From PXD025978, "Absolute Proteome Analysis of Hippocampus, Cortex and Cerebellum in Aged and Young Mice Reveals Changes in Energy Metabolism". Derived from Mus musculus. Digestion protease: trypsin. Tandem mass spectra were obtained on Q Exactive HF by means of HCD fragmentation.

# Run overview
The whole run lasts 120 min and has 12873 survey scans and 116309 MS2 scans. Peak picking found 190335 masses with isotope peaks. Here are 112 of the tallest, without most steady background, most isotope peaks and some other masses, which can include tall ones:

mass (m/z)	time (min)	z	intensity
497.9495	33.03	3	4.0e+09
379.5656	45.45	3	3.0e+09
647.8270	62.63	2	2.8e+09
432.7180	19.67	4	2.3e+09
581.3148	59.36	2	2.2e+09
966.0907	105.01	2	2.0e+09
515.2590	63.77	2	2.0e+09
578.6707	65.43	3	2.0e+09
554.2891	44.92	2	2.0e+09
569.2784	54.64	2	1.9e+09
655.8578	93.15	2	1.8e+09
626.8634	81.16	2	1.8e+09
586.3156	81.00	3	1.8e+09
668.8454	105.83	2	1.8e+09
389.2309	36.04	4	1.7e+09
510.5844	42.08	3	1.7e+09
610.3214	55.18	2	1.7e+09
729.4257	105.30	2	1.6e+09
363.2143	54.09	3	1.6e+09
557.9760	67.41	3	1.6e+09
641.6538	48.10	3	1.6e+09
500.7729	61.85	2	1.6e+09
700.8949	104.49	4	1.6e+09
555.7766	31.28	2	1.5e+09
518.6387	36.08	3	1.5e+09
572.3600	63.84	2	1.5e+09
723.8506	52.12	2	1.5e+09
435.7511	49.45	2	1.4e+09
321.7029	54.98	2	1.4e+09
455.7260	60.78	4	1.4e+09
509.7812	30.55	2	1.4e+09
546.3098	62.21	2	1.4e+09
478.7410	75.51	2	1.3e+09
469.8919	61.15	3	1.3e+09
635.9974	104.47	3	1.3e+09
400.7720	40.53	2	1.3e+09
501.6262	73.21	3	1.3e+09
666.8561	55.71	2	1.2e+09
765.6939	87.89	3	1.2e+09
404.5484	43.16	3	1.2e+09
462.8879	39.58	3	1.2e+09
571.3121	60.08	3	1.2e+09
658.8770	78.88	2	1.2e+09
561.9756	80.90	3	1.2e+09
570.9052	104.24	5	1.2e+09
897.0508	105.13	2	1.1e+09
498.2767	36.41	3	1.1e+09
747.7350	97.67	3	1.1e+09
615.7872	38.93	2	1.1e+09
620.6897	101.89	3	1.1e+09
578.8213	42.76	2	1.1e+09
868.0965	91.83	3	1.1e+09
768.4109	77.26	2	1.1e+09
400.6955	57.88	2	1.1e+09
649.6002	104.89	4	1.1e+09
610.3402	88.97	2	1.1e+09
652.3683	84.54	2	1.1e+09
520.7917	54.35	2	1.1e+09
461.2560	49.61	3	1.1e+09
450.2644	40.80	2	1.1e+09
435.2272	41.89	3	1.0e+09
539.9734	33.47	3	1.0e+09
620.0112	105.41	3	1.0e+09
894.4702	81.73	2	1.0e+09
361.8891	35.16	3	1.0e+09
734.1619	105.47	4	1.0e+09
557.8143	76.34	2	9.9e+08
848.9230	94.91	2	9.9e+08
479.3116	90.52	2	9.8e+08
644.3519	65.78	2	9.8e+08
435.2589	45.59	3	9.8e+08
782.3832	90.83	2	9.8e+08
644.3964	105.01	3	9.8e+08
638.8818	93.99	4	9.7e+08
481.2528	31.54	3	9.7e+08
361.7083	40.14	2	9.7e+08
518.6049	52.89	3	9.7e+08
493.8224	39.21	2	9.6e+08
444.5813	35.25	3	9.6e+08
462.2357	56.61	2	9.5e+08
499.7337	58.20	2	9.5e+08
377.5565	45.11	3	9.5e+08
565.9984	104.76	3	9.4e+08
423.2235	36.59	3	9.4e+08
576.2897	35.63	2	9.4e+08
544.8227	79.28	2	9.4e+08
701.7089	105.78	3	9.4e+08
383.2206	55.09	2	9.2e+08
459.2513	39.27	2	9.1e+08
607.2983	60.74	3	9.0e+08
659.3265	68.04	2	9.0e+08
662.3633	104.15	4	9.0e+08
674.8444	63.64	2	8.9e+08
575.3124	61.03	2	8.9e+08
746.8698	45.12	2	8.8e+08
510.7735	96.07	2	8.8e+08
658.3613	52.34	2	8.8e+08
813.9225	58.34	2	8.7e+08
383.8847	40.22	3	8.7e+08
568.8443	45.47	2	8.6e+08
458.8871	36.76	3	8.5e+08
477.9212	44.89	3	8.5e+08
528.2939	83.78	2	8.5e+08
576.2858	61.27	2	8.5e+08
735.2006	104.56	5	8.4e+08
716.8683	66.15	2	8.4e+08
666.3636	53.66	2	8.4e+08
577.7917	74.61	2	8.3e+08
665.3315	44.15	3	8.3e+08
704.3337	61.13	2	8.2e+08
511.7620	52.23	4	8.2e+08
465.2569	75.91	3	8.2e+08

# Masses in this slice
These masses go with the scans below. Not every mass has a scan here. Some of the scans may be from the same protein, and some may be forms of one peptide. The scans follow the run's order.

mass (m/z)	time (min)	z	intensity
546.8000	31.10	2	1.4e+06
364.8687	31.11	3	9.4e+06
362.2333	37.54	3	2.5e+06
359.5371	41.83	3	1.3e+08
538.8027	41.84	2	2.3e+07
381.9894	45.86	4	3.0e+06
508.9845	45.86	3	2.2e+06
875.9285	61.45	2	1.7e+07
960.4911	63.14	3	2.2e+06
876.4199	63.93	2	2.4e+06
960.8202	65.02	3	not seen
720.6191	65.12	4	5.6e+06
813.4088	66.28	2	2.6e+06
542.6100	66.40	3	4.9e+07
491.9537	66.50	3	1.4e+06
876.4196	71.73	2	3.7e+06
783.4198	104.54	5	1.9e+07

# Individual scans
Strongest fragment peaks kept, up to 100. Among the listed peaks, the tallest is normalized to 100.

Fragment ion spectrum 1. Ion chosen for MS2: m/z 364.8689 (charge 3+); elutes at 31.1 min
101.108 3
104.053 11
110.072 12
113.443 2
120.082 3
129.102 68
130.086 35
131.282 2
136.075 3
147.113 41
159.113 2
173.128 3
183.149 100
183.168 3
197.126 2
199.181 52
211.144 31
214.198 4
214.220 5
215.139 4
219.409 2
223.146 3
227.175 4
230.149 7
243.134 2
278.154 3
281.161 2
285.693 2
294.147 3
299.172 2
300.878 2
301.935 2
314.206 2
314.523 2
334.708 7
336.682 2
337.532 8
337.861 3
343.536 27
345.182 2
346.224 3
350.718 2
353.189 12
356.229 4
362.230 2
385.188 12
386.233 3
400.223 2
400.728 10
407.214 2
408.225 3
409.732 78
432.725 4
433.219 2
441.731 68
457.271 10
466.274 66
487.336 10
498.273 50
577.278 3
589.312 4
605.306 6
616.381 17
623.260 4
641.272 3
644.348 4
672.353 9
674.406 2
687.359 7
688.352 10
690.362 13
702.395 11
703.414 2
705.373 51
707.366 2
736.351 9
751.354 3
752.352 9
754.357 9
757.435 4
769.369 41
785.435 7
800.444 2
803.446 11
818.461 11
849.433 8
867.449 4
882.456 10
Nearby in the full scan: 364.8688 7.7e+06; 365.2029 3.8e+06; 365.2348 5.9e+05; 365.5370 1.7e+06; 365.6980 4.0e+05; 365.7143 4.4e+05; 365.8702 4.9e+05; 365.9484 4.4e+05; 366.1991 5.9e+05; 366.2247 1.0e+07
Suggested sequence: PLISRTM(ox)MK (prob. 85%); alternatively PLISRTMM(ox)K (prob. 15%)
Protein: Plasma membrane calcium-transporting ATPase 2 (Atp2b2, Q9R0K7) (or a close relative)
Peak assignments, taking the likeliest candidate: 147.11 (y1) | 278.15 (y2) | 769.37 (y6) | 385.19 (y6++) | 882.46 (y7) | 441.73 (y7++) | 498.27 (y8++) | 211.14 (b2) | 334.71 (b6++) | 408.23 (b7++) | 129.10 (y1-H2O) | 130.09 (y1-NH3) | 705.37 (y6-CH4SO) | 751.35 (y6-H2O) | 353.19 (y6-CH4SO++) | 818.46 (y7-CH4SO) | 409.73 (y7-CH4SO++) | 432.73 (y7-H2O++) | 433.22 (y7-NH3++) | 466.27 (y8-CH4SO++) | 183.15 (a2) | 343.54 (precursor-CH4SO+++) | 314.21 (LIS internal) | 101.11 (K immonium) | 104.05 (M immonium)

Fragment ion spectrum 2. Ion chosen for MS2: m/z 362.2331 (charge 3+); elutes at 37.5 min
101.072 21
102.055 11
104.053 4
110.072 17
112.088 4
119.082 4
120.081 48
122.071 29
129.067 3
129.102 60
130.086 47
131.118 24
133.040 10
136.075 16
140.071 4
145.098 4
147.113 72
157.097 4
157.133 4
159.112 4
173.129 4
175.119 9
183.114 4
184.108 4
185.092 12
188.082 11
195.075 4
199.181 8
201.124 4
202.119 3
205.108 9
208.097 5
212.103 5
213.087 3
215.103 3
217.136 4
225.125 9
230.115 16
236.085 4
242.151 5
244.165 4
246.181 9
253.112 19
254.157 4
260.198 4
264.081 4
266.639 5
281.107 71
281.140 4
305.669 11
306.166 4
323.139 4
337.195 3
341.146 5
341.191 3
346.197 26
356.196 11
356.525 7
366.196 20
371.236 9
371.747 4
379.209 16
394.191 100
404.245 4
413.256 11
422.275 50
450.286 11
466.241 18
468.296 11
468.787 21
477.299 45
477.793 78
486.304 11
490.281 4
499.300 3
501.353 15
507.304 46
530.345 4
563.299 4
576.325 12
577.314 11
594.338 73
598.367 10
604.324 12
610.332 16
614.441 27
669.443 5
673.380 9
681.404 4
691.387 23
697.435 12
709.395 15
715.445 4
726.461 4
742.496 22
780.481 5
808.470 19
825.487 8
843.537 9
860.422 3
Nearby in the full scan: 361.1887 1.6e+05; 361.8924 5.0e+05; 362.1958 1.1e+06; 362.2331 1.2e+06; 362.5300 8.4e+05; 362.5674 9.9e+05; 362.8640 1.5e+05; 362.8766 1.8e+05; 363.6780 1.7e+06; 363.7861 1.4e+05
Suggested sequence: IQTQIRVVK (prob. 99%)
Protein: Plasma membrane calcium-transporting ATPase 2 (Atp2b2, Q9R0K7) (or a close relative)
Peak assignments: 147.11 (y1) | 246.18 (y2) | 173.13 (y3++) | 501.35 (y4) | 614.44 (y5) | 742.50 (y6) | 371.75 (y6++) | 843.54 (y7) | 422.28 (y7++) | 486.30 (y8++) | 242.15 (b2) | 129.10 (y1-H2O) | 130.09 (y1-NH3) | 477.30 (y8-H2O++) | 477.79 (y8-NH3++) | 225.13 (b2-NH3) | 499.30 (TQIR internal) | 101.07 (Q immonium) | 112.09 (R-NH3 immonium)

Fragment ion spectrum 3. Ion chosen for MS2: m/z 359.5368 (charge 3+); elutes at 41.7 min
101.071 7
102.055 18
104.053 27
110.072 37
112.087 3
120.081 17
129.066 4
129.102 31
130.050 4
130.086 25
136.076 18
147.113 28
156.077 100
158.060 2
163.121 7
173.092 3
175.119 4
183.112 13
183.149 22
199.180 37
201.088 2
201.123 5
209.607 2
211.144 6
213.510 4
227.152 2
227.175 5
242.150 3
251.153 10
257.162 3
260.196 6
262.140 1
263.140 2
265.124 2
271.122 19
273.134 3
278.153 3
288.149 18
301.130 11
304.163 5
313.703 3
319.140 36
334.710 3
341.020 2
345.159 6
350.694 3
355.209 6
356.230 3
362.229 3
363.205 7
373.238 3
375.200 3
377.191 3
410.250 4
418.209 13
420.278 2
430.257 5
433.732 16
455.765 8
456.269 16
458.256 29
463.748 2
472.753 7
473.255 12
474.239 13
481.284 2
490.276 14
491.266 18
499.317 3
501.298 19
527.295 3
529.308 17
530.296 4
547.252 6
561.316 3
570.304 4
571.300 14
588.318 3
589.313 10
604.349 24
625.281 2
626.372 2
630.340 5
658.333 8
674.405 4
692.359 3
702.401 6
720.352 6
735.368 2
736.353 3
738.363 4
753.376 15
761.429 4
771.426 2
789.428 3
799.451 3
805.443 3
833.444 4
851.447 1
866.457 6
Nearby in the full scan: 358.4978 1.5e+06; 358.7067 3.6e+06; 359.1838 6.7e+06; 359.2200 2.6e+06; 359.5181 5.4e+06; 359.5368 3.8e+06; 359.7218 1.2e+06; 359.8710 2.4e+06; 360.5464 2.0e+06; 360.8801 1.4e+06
Against scan 1, the neutral mass is about 16.00 Da lighter. The peaks in common include scan 1's b2, b6++, y1 and y2. Shifted by that mass, divided by the ion's charge: scan 1's y6 to 753.38, y6++ to 377.19, y7 to 866.46, y7++ to 433.73, y8++ to 490.28.
Suggested sequence: PLISRTMMK (prob. 99%)
Protein: Plasma membrane calcium-transporting ATPase 2 (Atp2b2, Q9R0K7) (or a close relative)
Peak assignments: 147.11 (y1) | 278.15 (y2) | 753.38 (y6) | 377.19 (y6++) | 866.46 (y7) | 433.73 (y7++) | 490.28 (y8++) | 211.14 (b2) | 334.71 (b6++) | 799.45 (b7) | 129.10 (y1-H2O) | 130.09 (y1-NH3) | 735.37 (y6-H2O) | 736.35 (y6-NH3) | 183.15 (a2) | 104.05 (M immonium) | 112.09 (R-NH3 immonium)

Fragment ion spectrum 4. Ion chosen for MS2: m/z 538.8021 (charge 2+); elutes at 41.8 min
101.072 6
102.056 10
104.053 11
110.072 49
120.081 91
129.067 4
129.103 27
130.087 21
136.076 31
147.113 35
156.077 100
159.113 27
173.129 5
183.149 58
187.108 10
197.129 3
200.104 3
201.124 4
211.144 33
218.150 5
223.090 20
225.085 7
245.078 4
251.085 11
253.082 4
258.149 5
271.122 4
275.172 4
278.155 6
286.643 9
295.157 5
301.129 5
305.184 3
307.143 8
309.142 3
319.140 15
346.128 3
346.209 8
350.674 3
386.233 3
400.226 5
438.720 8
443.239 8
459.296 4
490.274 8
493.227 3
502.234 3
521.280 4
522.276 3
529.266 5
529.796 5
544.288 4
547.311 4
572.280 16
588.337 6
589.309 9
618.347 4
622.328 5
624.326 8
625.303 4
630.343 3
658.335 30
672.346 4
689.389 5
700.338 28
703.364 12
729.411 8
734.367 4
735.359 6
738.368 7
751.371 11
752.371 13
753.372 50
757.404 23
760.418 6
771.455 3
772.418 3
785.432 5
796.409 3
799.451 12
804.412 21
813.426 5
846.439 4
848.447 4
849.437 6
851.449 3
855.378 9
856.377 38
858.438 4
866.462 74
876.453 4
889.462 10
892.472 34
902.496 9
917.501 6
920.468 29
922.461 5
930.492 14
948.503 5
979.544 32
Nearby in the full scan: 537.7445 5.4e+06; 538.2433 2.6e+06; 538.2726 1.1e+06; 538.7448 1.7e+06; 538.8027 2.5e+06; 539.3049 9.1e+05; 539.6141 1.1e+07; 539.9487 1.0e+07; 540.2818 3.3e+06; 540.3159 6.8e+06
The same neutral mass as scan 3, in a different charge state and at about the same time. Recurring here: scan 3's b2, b7, y1, y2, y6, y7 and y8++.
Suggested sequence: PLISRTMMK (prob. 98%)
Protein: Plasma membrane calcium-transporting ATPase 2 (Atp2b2, Q9R0K7) (or a close relative)
Peak assignments: 147.11 (y1) | 278.16 (y2) | 753.37 (y6) | 866.46 (y7) | 979.54 (y8) | 490.27 (y8++) | 211.14 (b2) | 799.45 (b7) | 400.23 (b7++) | 930.49 (b8) | 129.10 (y1-H2O) | 130.09 (y1-NH3) | 735.36 (y6-H2O) | 848.45 (y7-H2O) | 849.44 (y7-NH3) | 183.15 (a2) | 771.46 (a7) | 902.50 (a8) | 529.80 (precursor-H2O++) | 104.05 (M immonium)

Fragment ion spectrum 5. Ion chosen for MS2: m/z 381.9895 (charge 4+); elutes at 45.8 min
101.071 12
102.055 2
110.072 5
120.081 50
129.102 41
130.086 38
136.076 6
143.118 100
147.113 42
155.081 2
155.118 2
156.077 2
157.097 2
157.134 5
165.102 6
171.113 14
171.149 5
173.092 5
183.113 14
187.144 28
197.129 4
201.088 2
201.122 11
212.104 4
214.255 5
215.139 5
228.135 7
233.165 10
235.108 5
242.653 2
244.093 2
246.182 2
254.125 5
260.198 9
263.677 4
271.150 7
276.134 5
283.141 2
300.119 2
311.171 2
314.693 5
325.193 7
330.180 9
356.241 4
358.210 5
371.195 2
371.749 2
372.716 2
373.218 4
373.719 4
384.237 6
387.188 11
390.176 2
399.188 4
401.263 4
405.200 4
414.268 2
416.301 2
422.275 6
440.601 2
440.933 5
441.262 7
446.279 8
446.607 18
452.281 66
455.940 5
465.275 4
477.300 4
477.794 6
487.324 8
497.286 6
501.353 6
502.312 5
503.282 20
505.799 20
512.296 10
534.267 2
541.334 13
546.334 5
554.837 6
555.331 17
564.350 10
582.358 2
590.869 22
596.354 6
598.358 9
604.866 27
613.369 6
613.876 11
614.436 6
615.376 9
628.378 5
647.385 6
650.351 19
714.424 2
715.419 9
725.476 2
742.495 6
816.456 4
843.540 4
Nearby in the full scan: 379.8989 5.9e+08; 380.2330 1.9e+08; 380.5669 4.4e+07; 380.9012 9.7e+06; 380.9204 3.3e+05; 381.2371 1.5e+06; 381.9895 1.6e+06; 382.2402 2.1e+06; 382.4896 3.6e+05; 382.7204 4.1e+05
Relative to scan 2, this peptide measures about 440.25 Da heavier. The peaks in common include that scan's y1, y2, y4, y5, y6, y6++, y7 and y7++.
Suggested sequence: GLNRIQTQIRVVK (prob. 99%)
Protein: Plasma membrane calcium-transporting ATPase 2 (Atp2b2, Q9R0K7) (or a close relative)
Peak assignments: 147.11 (y1) | 246.18 (y2) | 501.35 (y4) | 614.44 (y5) | 742.50 (y6) | 371.75 (y6++) | 843.54 (y7) | 422.28 (y7++) | 414.27 (y10+++) | 452.28 (y11+++) | 171.11 (b2) | 441.26 (b4) | 129.10 (y1-H2O) | 130.09 (y1-NH3) | 477.30 (y8-H2O++) | 477.79 (y8-NH3++) | 143.12 (a2) | 384.24 (LNR internal) | 512.30 (NRIQ internal) | 101.07 (Q immonium)

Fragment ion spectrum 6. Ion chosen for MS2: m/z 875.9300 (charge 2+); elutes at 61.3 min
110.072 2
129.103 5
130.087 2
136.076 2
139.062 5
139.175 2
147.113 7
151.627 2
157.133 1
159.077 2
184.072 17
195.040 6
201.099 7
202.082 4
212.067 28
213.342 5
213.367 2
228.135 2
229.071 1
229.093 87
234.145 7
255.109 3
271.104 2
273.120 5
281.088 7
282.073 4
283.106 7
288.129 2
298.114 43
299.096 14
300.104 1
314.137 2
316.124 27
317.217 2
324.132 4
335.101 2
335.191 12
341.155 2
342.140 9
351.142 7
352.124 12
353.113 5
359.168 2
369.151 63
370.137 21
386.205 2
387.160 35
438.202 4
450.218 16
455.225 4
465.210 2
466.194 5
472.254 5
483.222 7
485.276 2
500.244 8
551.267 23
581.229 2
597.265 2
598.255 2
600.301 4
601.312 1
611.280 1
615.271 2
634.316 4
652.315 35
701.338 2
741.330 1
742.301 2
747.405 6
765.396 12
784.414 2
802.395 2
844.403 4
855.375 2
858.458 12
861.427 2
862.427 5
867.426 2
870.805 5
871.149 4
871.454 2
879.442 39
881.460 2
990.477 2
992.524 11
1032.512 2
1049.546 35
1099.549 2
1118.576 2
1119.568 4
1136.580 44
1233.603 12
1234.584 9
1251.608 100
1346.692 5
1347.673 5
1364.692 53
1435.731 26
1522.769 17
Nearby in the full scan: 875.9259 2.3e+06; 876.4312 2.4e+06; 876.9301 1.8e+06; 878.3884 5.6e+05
Suggested sequence: NNSAIDSGINLTTDTSK (prob. 99%)
Protein: Plasma membrane calcium-transporting ATPase 2 (Atp2b2, Q9R0K7)
Peak assignments: 147.11 (y1) | 234.15 (y2) | 335.19 (y3) | 450.22 (y4) | 551.27 (y5) | 652.32 (y6) | 765.40 (y7) | 879.44 (y8) | 992.52 (y9) | 1049.55 (y10) | 1136.58 (y11) | 1251.61 (y12) | 1364.69 (y13) | 1435.73 (y14) | 1522.77 (y15) | 229.09 (b2) | 316.12 (b3) | 387.16 (b4) | 500.24 (b5) | 615.27 (b6) | 1099.55 (b11) | 129.10 (y1-H2O) | 130.09 (y1-NH3) | 861.43 (y8-H2O) | 862.43 (y8-NH3) | 1032.51 (y10-NH3) | 1118.58 (y11-H2O) | 1119.57 (y11-NH3) | 1233.60 (y12-H2O) | 1234.58 (y12-NH3) | 1346.69 (y13-H2O) | 1347.67 (y13-NH3) | 212.07 (b2-NH3) | 298.11 (b3-H2O) | 299.10 (b3-NH3) | 369.15 (b4-H2O) | 370.14 (b4-NH3) | 483.22 (b5-NH3) | 597.27 (b6-H2O) | 598.26 (b6-NH3) | 742.30 (b8-NH3) | 855.38 (b9-NH3) | 201.10 (a2) | 288.13 (a3) | 359.17 (a4) | 472.25 (a5) | 867.43 (precursor-NH3++) | 159.08 (SA internal) | 184.07 (NS-H2O internal) | 202.08 (NS internal) | 228.14 (IN internal) | 255.11 (NSA-H2O internal) | 273.12 (NSA internal) | 386.21 (NSAI internal)

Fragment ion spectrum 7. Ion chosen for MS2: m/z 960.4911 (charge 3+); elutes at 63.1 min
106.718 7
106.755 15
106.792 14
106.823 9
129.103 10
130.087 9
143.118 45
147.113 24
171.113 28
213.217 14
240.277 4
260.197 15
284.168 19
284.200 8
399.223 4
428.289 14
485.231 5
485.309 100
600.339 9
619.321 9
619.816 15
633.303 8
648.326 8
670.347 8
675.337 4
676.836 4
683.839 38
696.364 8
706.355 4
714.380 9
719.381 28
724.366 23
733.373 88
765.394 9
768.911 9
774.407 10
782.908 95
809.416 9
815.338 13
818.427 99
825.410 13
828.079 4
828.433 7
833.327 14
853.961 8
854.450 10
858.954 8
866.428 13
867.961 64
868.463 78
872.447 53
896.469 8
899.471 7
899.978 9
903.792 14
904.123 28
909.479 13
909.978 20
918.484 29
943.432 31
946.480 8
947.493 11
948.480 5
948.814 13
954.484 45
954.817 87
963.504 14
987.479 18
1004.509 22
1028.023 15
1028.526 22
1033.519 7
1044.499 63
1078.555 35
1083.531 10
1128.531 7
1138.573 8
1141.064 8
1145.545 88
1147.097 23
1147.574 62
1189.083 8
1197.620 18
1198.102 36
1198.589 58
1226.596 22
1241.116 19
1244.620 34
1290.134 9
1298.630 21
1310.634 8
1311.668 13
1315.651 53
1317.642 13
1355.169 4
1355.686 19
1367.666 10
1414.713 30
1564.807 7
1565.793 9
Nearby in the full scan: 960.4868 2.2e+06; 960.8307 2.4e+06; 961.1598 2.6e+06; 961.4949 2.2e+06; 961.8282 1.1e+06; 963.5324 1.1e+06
Suggested sequence: GIIDSTHTEQRQVVAVTGDGTNDGPALK (prob. 99%)
Protein: Plasma membrane calcium-transporting ATPase 2 (Atp2b2, Q9R0K7)
Peak assignments: 147.11 (y1) | 260.20 (y2) | 428.29 (y4) | 485.31 (y5) | 600.34 (y6) | 714.38 (y7) | 872.45 (y9) | 987.48 (y10) | 1044.50 (y11) | 1145.55 (y12) | 1244.62 (y13) | 1315.65 (y14) | 1414.71 (y15) | 899.47 (y18++) | 963.50 (y19++) | 1028.02 (y20++) | 1078.56 (y21++) | 1147.10 (y22++) | 1197.62 (y23++) | 1241.12 (y24++) | 1298.63 (y25++) | 1355.17 (y26++) | 903.79 (y26+++) | 171.11 (b2) | 284.20 (b3) | 399.22 (b4) | 724.37 (b7) | 825.41 (b8) | 619.82 (b11++) | 683.84 (b12++) | 733.37 (b13++) | 1564.81 (b14) | 782.91 (b14++) | 818.43 (b15++) | 867.96 (b16++) | 918.48 (b17++) | 1004.51 (b19++) | 1083.53 (b21++) | 1226.60 (b24++) | 1310.63 (b26++) | 129.10 (y1-H2O) | 130.09 (y1-NH3) | 696.36 (y7-H2O) | 854.45 (y9-H2O) | 485.23 (y10-H2O++) | 1128.53 (y12-NH3) | 1138.57 (y22-NH3++) | 1290.13 (y25-NH3++) | 706.36 (b7-H2O) | 675.34 (b12-NH3++) | 774.41 (b14-NH3++) | 809.42 (b15-H2O++) | 858.95 (b16-H2O++) | 909.48 (b17-H2O++) | 909.98 (b17-NH3++) | 1189.08 (b23-H2O++) | 143.12 (a2) | 954.48 (precursor-H2O+++) | 954.82 (precursor-NH3+++) | 868.46 (b16++ 13C) | 899.98 (y18++ 13C) | 904.12 (y26+++ 13C) | 1028.53 (y20++ 13C)

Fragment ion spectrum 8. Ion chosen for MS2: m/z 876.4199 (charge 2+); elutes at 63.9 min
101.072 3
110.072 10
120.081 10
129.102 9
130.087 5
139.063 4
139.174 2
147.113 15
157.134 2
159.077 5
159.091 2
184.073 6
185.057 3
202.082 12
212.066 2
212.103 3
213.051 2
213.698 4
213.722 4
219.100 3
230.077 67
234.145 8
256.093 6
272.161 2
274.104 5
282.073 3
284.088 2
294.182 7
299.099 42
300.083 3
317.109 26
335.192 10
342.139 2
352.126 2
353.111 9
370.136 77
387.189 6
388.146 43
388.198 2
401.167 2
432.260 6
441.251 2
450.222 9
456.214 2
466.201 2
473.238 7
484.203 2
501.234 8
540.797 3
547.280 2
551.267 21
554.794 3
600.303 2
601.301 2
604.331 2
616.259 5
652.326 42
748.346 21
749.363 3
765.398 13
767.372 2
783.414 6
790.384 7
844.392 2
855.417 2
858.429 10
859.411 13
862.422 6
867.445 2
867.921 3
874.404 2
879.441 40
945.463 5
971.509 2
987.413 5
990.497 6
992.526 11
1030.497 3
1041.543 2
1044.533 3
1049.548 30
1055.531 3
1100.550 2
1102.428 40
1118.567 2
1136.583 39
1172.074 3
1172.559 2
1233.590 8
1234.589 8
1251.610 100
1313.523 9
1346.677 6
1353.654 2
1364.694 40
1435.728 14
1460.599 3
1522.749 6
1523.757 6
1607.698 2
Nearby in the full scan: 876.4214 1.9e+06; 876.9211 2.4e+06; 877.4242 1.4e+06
Against scan 6, the neutral mass is about 0.98 Da heavier. The peaks in common include scan 6's y8, y9, y10, y11, y12, y13, y14 and y15. Shifted by that mass: scan 6's b2 to 230.08, b3 to 317.11, b4 to 388.15, b5 to 501.23, b6 to 616.26.
Suggested sequence: NN(deam)SAIDSGINLTTDTSK (prob. 50%); alternatively N(deam)NSAIDSGINLTTDTSK (prob. 50%)
Protein: Plasma membrane calcium-transporting ATPase 2 (Atp2b2, Q9R0K7)
Peak assignments, taking the likeliest candidate: 147.11 (y1) | 234.15 (y2) | 335.19 (y3) | 450.22 (y4) | 551.27 (y5) | 765.40 (y7) | 879.44 (y8) | 992.53 (y9) | 1049.55 (y10) | 1136.58 (y11) | 1251.61 (y12) | 1364.69 (y13) | 1435.73 (y14) | 1522.75 (y15) | 230.08 (b2) | 317.11 (b3) | 388.15 (b4) | 501.23 (b5) | 616.26 (b6) | 129.10 (y1-H2O) | 130.09 (y1-NH3) | 862.42 (y8-NH3) | 1118.57 (y11-H2O) | 1233.59 (y12-H2O) | 1234.59 (y12-NH3) | 1346.68 (y13-H2O) | 212.07 (b2-H2O) | 213.05 (b2-NH3) | 299.10 (b3-H2O) | 300.08 (b3-NH3) | 370.14 (b4-H2O) | 484.20 (b5-NH3) | 202.08 (a2) | 473.24 (a5) | 159.08 (SA internal) | 256.09 (N(deam)SA-H2O internal) | 272.16 (SAI internal) | 274.10 (N(deam)SA internal) | 387.19 (N(deam)SAI internal) | 1523.76 (y15 13C)

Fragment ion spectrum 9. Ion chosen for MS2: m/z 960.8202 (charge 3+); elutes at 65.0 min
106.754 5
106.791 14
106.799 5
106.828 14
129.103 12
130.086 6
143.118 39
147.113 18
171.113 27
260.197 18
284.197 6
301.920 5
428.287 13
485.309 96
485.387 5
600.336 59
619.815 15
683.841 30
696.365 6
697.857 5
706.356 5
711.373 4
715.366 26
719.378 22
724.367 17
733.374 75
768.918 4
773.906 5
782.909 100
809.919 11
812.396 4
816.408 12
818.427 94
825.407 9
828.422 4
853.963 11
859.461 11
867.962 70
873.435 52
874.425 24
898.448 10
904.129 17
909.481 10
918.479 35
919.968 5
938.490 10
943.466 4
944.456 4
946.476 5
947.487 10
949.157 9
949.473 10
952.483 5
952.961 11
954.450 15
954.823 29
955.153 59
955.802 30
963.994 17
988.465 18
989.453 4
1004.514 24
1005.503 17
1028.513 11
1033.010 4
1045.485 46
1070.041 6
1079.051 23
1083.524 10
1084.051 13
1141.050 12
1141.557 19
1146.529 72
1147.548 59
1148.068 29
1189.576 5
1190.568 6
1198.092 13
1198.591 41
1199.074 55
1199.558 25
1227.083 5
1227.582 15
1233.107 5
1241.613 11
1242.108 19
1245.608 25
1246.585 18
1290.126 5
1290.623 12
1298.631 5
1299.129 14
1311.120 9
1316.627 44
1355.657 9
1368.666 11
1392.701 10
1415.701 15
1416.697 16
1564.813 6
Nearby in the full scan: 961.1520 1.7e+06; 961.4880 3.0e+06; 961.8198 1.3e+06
Relative to scan 7, this peptide measures about 0.99 Da heavier. The peaks in common include scan 7's b17++, b19++, b21++, y1, y2, y4, y5 and y6. Moved by the same mass, divided by the ion's charge: that scan's b24++ to 1227.08, b26++ to 1311.12, y7 to 715.37, y9 to 873.44, y10 to 988.47.
Suggested sequence: GIIDSTHTEQRQVVAVTGDGTN(deam)DGPALK (prob. 99%)
Protein: Plasma membrane calcium-transporting ATPase 2 (Atp2b2, Q9R0K7)
Peak assignments: 147.11 (y1) | 260.20 (y2) | 428.29 (y4) | 485.31 (y5) | 600.34 (y6) | 715.37 (y7) | 816.41 (y8) | 873.44 (y9) | 988.47 (y10) | 1045.49 (y11) | 1146.53 (y12) | 1245.61 (y13) | 1316.63 (y14) | 1415.70 (y15) | 963.99 (y19++) | 1028.51 (y20++) | 1079.05 (y21++) | 1198.09 (y23++) | 1241.61 (y24++) | 1299.13 (y25++) | 1355.66 (y26++) | 171.11 (b2) | 284.20 (b3) | 724.37 (b7) | 825.41 (b8) | 954.45 (b9) | 619.82 (b11++) | 683.84 (b12++) | 733.37 (b13++) | 1564.81 (b14) | 782.91 (b14++) | 818.43 (b15++) | 867.96 (b16++) | 918.48 (b17++) | 1004.51 (b19++) | 1033.01 (b20++) | 1083.52 (b21++) | 1141.05 (b22++) | 1198.59 (b23++) | 1227.08 (b24++) | 1311.12 (b26++) | 129.10 (y1-H2O) | 130.09 (y1-NH3) | 1227.58 (y13-H2O) | 1298.63 (y14-H2O) | 1070.04 (y21-H2O++) | 1233.11 (y24-NH3++) | 1290.13 (y25-H2O++) | 1290.62 (y25-NH3++) | 706.36 (b7-H2O) | 773.91 (b14-H2O++) | 809.92 (b15-NH3++) | 859.46 (b16-NH3++) | 909.48 (b17-H2O++) | 938.49 (b18-NH3++) | 1189.58 (b23-H2O++) | 143.12 (a2) | 696.37 (a7) | 954.82 (precursor-H2O+++) | 955.15 (precursor-NH3+++) | 1141.56 (b22++ 13C) | 1242.11 (y24++ 13C) | 1416.70 (y15 13C)

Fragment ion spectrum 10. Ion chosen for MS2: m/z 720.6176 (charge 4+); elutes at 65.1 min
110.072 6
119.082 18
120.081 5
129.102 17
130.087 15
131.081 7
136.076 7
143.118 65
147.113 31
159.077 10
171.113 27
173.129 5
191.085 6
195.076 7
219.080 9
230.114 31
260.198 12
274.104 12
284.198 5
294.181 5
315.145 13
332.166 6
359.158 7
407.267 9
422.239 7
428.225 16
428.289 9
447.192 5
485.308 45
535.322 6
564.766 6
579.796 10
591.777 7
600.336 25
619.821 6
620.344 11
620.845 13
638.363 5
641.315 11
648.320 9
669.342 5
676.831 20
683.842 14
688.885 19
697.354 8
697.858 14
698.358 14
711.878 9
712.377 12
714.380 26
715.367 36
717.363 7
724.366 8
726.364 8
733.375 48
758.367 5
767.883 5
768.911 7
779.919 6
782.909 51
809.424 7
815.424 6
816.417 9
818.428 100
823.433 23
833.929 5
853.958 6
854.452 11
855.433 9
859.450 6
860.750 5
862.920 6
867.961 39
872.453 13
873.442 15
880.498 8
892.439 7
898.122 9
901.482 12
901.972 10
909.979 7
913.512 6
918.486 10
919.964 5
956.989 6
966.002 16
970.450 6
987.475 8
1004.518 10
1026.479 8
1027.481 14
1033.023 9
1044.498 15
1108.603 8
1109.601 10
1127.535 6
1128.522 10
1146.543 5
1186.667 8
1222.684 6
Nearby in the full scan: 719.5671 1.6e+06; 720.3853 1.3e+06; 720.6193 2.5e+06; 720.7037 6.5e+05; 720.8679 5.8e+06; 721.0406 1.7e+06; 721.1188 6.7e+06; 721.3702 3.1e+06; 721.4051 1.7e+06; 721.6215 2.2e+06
Same neutral mass as scan 7, in a different charge state, but 2 min later. Shared peaks include scan 7's y2, y4, y5, y6, y7, y9, y10 and y11.
Suggested sequence: GIIDSTHTEQRQVVAVTGDGTNDGPALK (prob. 99%)
Protein: Plasma membrane calcium-transporting ATPase 2 (Atp2b2, Q9R0K7)
Peak assignments: 147.11 (y1) | 260.20 (y2) | 428.29 (y4) | 485.31 (y5) | 600.34 (y6) | 714.38 (y7) | 815.42 (y8) | 872.45 (y9) | 987.48 (y10) | 1044.50 (y11) | 171.11 (b2) | 284.20 (b3) | 724.37 (b7) | 683.84 (b12++) | 733.38 (b13++) | 782.91 (b14++) | 818.43 (b15++) | 867.96 (b16++) | 918.49 (b17++) | 1004.52 (b19++) | 1033.02 (b20++) | 129.10 (y1-H2O) | 130.09 (y1-NH3) | 697.35 (y7-NH3) | 970.45 (y10-NH3) | 1026.48 (y11-H2O) | 1027.48 (y11-NH3) | 1127.54 (y12-H2O) | 1128.52 (y12-NH3) | 564.77 (y12-NH3++) | 809.42 (b15-H2O++) | 859.45 (b16-NH3++) | 909.98 (b17-NH3++) | 143.12 (a2) | 131.08 (TG-CO internal) | 159.08 (TG internal) | 274.10 (TGD internal) | 359.16 (TEQ internal) | 110.07 (H immonium)

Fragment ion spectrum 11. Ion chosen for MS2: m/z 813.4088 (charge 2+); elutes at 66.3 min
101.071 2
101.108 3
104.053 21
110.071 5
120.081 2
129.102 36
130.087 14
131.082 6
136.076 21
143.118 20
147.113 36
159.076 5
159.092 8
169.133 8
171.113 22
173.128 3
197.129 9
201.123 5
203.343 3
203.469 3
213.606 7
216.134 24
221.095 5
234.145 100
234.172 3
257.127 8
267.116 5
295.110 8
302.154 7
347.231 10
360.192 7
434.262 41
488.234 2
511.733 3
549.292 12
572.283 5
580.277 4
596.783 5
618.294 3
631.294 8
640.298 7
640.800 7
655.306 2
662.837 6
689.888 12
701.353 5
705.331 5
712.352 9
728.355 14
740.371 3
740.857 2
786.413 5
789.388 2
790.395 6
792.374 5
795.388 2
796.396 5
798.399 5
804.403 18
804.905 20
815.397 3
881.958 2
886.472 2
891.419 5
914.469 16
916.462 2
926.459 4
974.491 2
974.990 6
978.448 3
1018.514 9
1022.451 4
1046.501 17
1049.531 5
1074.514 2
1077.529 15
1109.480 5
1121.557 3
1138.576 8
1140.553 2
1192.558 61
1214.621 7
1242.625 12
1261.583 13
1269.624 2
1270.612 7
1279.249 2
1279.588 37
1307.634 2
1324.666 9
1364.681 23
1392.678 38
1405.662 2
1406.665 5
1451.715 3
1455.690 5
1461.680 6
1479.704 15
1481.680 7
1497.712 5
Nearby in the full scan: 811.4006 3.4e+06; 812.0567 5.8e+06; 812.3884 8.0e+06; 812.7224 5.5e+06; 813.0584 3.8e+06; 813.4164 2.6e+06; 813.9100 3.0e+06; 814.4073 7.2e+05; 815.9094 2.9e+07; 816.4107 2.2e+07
Suggested sequence: AVMWGRNVYDSISK (prob. 99%)
Protein: Plasma membrane calcium-transporting ATPase 2 (Atp2b2, Q9R0K7) (or a close relative)
Peak assignments: 147.11 (y1) | 234.15 (y2) | 347.23 (y3) | 434.26 (y4) | 549.29 (y5) | 712.35 (y6) | 1138.58 (y10) | 1324.67 (y11) | 662.84 (y11++) | 728.36 (y12++) | 171.11 (b2) | 302.15 (b3) | 488.23 (b4) | 701.35 (b6) | 815.40 (b7) | 914.47 (b8) | 1077.53 (b9) | 1192.56 (b10) | 596.78 (b10++) | 1279.59 (b11) | 640.30 (b11++) | 1392.68 (b12) | 1479.70 (b13) | 129.10 (y1-H2O) | 130.09 (y1-NH3) | 216.13 (y2-H2O) | 1121.56 (y10-NH3) | 1307.63 (y11-NH3) | 1261.58 (b11-H2O) | 631.29 (b11-H2O++) | 143.12 (a2) | 886.47 (a8) | 1049.53 (a9) | 1364.68 (a12) | 1451.72 (a13) | 804.40 (precursor-H2O++) | 173.13 (SI-CO internal) | 201.12 (SI internal) | 101.11 (K immonium) | 104.05 (M immonium) | 136.08 (Y immonium) | 159.09 (W immonium) | 640.80 (b11++ 13C) | 804.91 (precursor-H2O++ 13C)

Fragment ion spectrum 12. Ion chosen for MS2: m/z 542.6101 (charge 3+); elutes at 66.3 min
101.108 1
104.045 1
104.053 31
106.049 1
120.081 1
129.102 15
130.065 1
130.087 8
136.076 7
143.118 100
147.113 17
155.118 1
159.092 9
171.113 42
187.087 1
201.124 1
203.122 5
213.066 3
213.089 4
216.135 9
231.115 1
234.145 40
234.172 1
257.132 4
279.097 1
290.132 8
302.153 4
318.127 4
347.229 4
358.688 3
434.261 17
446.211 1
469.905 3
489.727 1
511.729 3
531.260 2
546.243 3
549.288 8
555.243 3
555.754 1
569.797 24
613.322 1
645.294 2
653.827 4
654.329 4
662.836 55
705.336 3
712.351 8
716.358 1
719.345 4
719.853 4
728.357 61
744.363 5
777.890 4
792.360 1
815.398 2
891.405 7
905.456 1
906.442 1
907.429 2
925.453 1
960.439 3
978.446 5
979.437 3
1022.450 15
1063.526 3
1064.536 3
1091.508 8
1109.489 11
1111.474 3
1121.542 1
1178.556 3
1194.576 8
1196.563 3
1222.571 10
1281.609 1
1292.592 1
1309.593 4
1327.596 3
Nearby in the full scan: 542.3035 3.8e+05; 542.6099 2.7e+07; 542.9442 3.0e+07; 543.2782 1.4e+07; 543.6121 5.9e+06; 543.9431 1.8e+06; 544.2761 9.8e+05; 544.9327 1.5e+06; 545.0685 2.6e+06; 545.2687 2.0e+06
Same neutral mass as scan 11, in a different charge state and at about the same time. Shared peaks include scan 11's y1, y2, y3, y4, y5, y6, y11++ and y12++.
Suggested sequence: AVMWGRNVYDSISK (prob. 99%)
Protein: Plasma membrane calcium-transporting ATPase 2 (Atp2b2, Q9R0K7) (or a close relative)
Peak assignments: 147.11 (y1) | 234.15 (y2) | 347.23 (y3) | 434.26 (y4) | 549.29 (y5) | 712.35 (y6) | 569.80 (y10++) | 662.84 (y11++) | 728.36 (y12++) | 777.89 (y13++) | 171.11 (b2) | 302.15 (b3) | 815.40 (b7) | 129.10 (y1-H2O) | 130.09 (y1-NH3) | 216.14 (y2-H2O) | 1064.54 (y9-NH3) | 653.83 (y11-H2O++) | 654.33 (y11-NH3++) | 719.35 (y12-H2O++) | 143.12 (a2) | 201.12 (SI internal) | 203.12 (VM-CO internal) | 231.12 (VM internal) | 279.10 (YD internal) | 290.13 (MW-CO internal) | 318.13 (MW internal) | 101.11 (K immonium) | 104.05 (M immonium) | 136.08 (Y immonium) | 159.09 (W immonium) | 719.85 (y12-H2O++ 13C)

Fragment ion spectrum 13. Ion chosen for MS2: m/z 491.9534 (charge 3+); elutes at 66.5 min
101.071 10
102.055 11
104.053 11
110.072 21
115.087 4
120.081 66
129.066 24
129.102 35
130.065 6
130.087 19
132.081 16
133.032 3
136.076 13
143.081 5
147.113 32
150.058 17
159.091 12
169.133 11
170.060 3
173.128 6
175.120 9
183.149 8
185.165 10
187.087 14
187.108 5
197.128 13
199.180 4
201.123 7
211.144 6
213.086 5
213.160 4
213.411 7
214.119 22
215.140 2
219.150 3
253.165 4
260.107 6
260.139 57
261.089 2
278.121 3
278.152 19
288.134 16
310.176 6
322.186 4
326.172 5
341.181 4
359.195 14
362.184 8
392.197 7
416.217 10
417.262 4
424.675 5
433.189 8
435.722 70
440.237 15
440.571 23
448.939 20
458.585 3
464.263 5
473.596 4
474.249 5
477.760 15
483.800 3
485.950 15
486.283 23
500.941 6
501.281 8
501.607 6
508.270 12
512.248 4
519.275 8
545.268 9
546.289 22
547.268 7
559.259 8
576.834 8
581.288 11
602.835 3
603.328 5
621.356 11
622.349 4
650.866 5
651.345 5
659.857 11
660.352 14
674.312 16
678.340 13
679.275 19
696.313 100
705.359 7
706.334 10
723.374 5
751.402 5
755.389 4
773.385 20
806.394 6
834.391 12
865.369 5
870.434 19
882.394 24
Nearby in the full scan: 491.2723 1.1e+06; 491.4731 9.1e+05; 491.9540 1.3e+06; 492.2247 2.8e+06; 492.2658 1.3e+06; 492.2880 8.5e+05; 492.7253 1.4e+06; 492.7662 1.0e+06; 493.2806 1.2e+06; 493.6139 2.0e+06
Suggested sequence: unknown
Part of the spectrum fits: LPVEWPDK, charge 2, m/z 492.26; its peaks: 147.11 (y1) | 211.14 (b2) | 359.20 (y3) | 545.27 (y4) | 674.31 (y5) | 773.39 (y6) | 870.43 (y7)

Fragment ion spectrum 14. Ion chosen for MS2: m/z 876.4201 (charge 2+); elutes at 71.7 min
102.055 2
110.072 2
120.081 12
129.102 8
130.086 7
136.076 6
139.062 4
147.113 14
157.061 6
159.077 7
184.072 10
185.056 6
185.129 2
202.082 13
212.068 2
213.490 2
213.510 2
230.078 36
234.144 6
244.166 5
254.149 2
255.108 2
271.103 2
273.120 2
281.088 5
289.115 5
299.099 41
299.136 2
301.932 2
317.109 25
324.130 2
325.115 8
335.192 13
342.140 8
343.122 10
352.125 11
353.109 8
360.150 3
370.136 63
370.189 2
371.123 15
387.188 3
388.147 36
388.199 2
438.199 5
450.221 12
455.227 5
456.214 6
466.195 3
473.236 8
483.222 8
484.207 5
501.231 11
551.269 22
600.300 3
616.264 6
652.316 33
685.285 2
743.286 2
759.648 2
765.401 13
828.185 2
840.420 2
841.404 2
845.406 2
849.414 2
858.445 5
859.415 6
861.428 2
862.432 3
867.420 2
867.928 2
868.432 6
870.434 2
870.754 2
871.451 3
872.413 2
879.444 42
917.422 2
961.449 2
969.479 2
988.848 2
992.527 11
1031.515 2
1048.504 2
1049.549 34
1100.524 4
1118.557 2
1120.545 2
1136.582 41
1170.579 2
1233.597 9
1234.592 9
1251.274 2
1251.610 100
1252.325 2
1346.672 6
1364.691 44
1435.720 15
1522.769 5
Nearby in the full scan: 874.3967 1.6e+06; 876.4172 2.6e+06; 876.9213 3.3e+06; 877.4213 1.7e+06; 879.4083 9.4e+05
Relative to scan 6, this peptide measures about 0.98 Da heavier. Shared peaks include that scan's y8, y9, y10, y11, y12, y13, y14 and y15. Shifted by that mass: scan 6's b2 to 230.08, b3 to 317.11, b4 to 388.15, b5 to 501.23, b6 to 616.26.
Suggested sequence: NN(deam)SAIDSGINLTTDTSK (prob. 70%); alternatively N(deam)NSAIDSGINLTTDTSK (prob. 25%)
Protein: Plasma membrane calcium-transporting ATPase 2 (Atp2b2, Q9R0K7)
Peak assignments, taking the likeliest candidate: 147.11 (y1) | 234.14 (y2) | 335.19 (y3) | 450.22 (y4) | 551.27 (y5) | 652.32 (y6) | 765.40 (y7) | 879.44 (y8) | 992.53 (y9) | 1049.55 (y10) | 1136.58 (y11) | 1251.61 (y12) | 1364.69 (y13) | 1435.72 (y14) | 1522.77 (y15) | 230.08 (b2) | 317.11 (b3) | 388.15 (b4) | 501.23 (b5) | 616.26 (b6) | 1100.52 (b11) | 129.10 (y1-H2O) | 130.09 (y1-NH3) | 861.43 (y8-H2O) | 1233.60 (y12-H2O) | 1234.59 (y12-NH3) | 1346.67 (y13-H2O) | 212.07 (b2-H2O) | 299.10 (b3-H2O) | 370.14 (b4-H2O) | 371.12 (b4-NH3) | 483.22 (b5-H2O) | 484.21 (b5-NH3) | 685.29 (b7-H2O) | 743.29 (b8-NH3) | 202.08 (a2) | 289.12 (a3) | 360.15 (a4) | 473.24 (a5) | 867.42 (precursor-H2O++) | 159.08 (SA internal) | 185.13 (AI internal) | 387.19 (N(deam)SAI internal) | 867.93 (precursor-H2O++ 13C)

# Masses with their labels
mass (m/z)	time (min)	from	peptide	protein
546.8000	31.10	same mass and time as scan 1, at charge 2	PLISRTM(ox)MK (site uncertain)	Atp2b2 (or a close relative)
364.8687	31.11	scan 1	PLISRTM(ox)MK (site uncertain)	Atp2b2 (or a close relative)
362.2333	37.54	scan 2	IQTQIRVVK	Atp2b2 (or a close relative)
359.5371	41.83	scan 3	PLISRTMMK	Atp2b2 (or a close relative)
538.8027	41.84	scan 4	PLISRTMMK	Atp2b2 (or a close relative)
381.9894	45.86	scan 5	GLNRIQTQIRVVK	Atp2b2 (or a close relative)
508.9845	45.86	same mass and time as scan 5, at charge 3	GLNRIQTQIRVVK	Atp2b2 (or a close relative)
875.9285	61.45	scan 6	NNSAIDSGINLTTDTSK	Atp2b2
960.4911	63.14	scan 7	GIIDSTHTEQRQVVAVTGDGTNDGPALK	Atp2b2
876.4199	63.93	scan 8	NN(deam)SAIDSGINLTTDTSK (site uncertain)	Atp2b2
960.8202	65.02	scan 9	GIIDSTHTEQRQVVAVTGDGTN(deam)DGPALK	Atp2b2
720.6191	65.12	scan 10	GIIDSTHTEQRQVVAVTGDGTNDGPALK	Atp2b2
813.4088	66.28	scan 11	AVMWGRNVYDSISK	Atp2b2 (or a close relative)
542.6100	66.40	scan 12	AVMWGRNVYDSISK	Atp2b2 (or a close relative)
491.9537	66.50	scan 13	unassigned	-
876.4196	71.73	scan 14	NN(deam)SAIDSGINLTTDTSK (site uncertain)	Atp2b2
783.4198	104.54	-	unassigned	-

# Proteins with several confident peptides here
- Scans 1, 2, 3, 4, 5, 6, 7, 8, 9, 10, 11, 12 and 14: 6 peptides of Plasma membrane calcium-transporting ATPase 2 (Atp2b2, Q9R0K7). These scans cover residues 757-784, 819-832, 900-908, 1088-1100 and 1164-1180 of its 1198 residues. 4 of the peptides could also come from a close relative.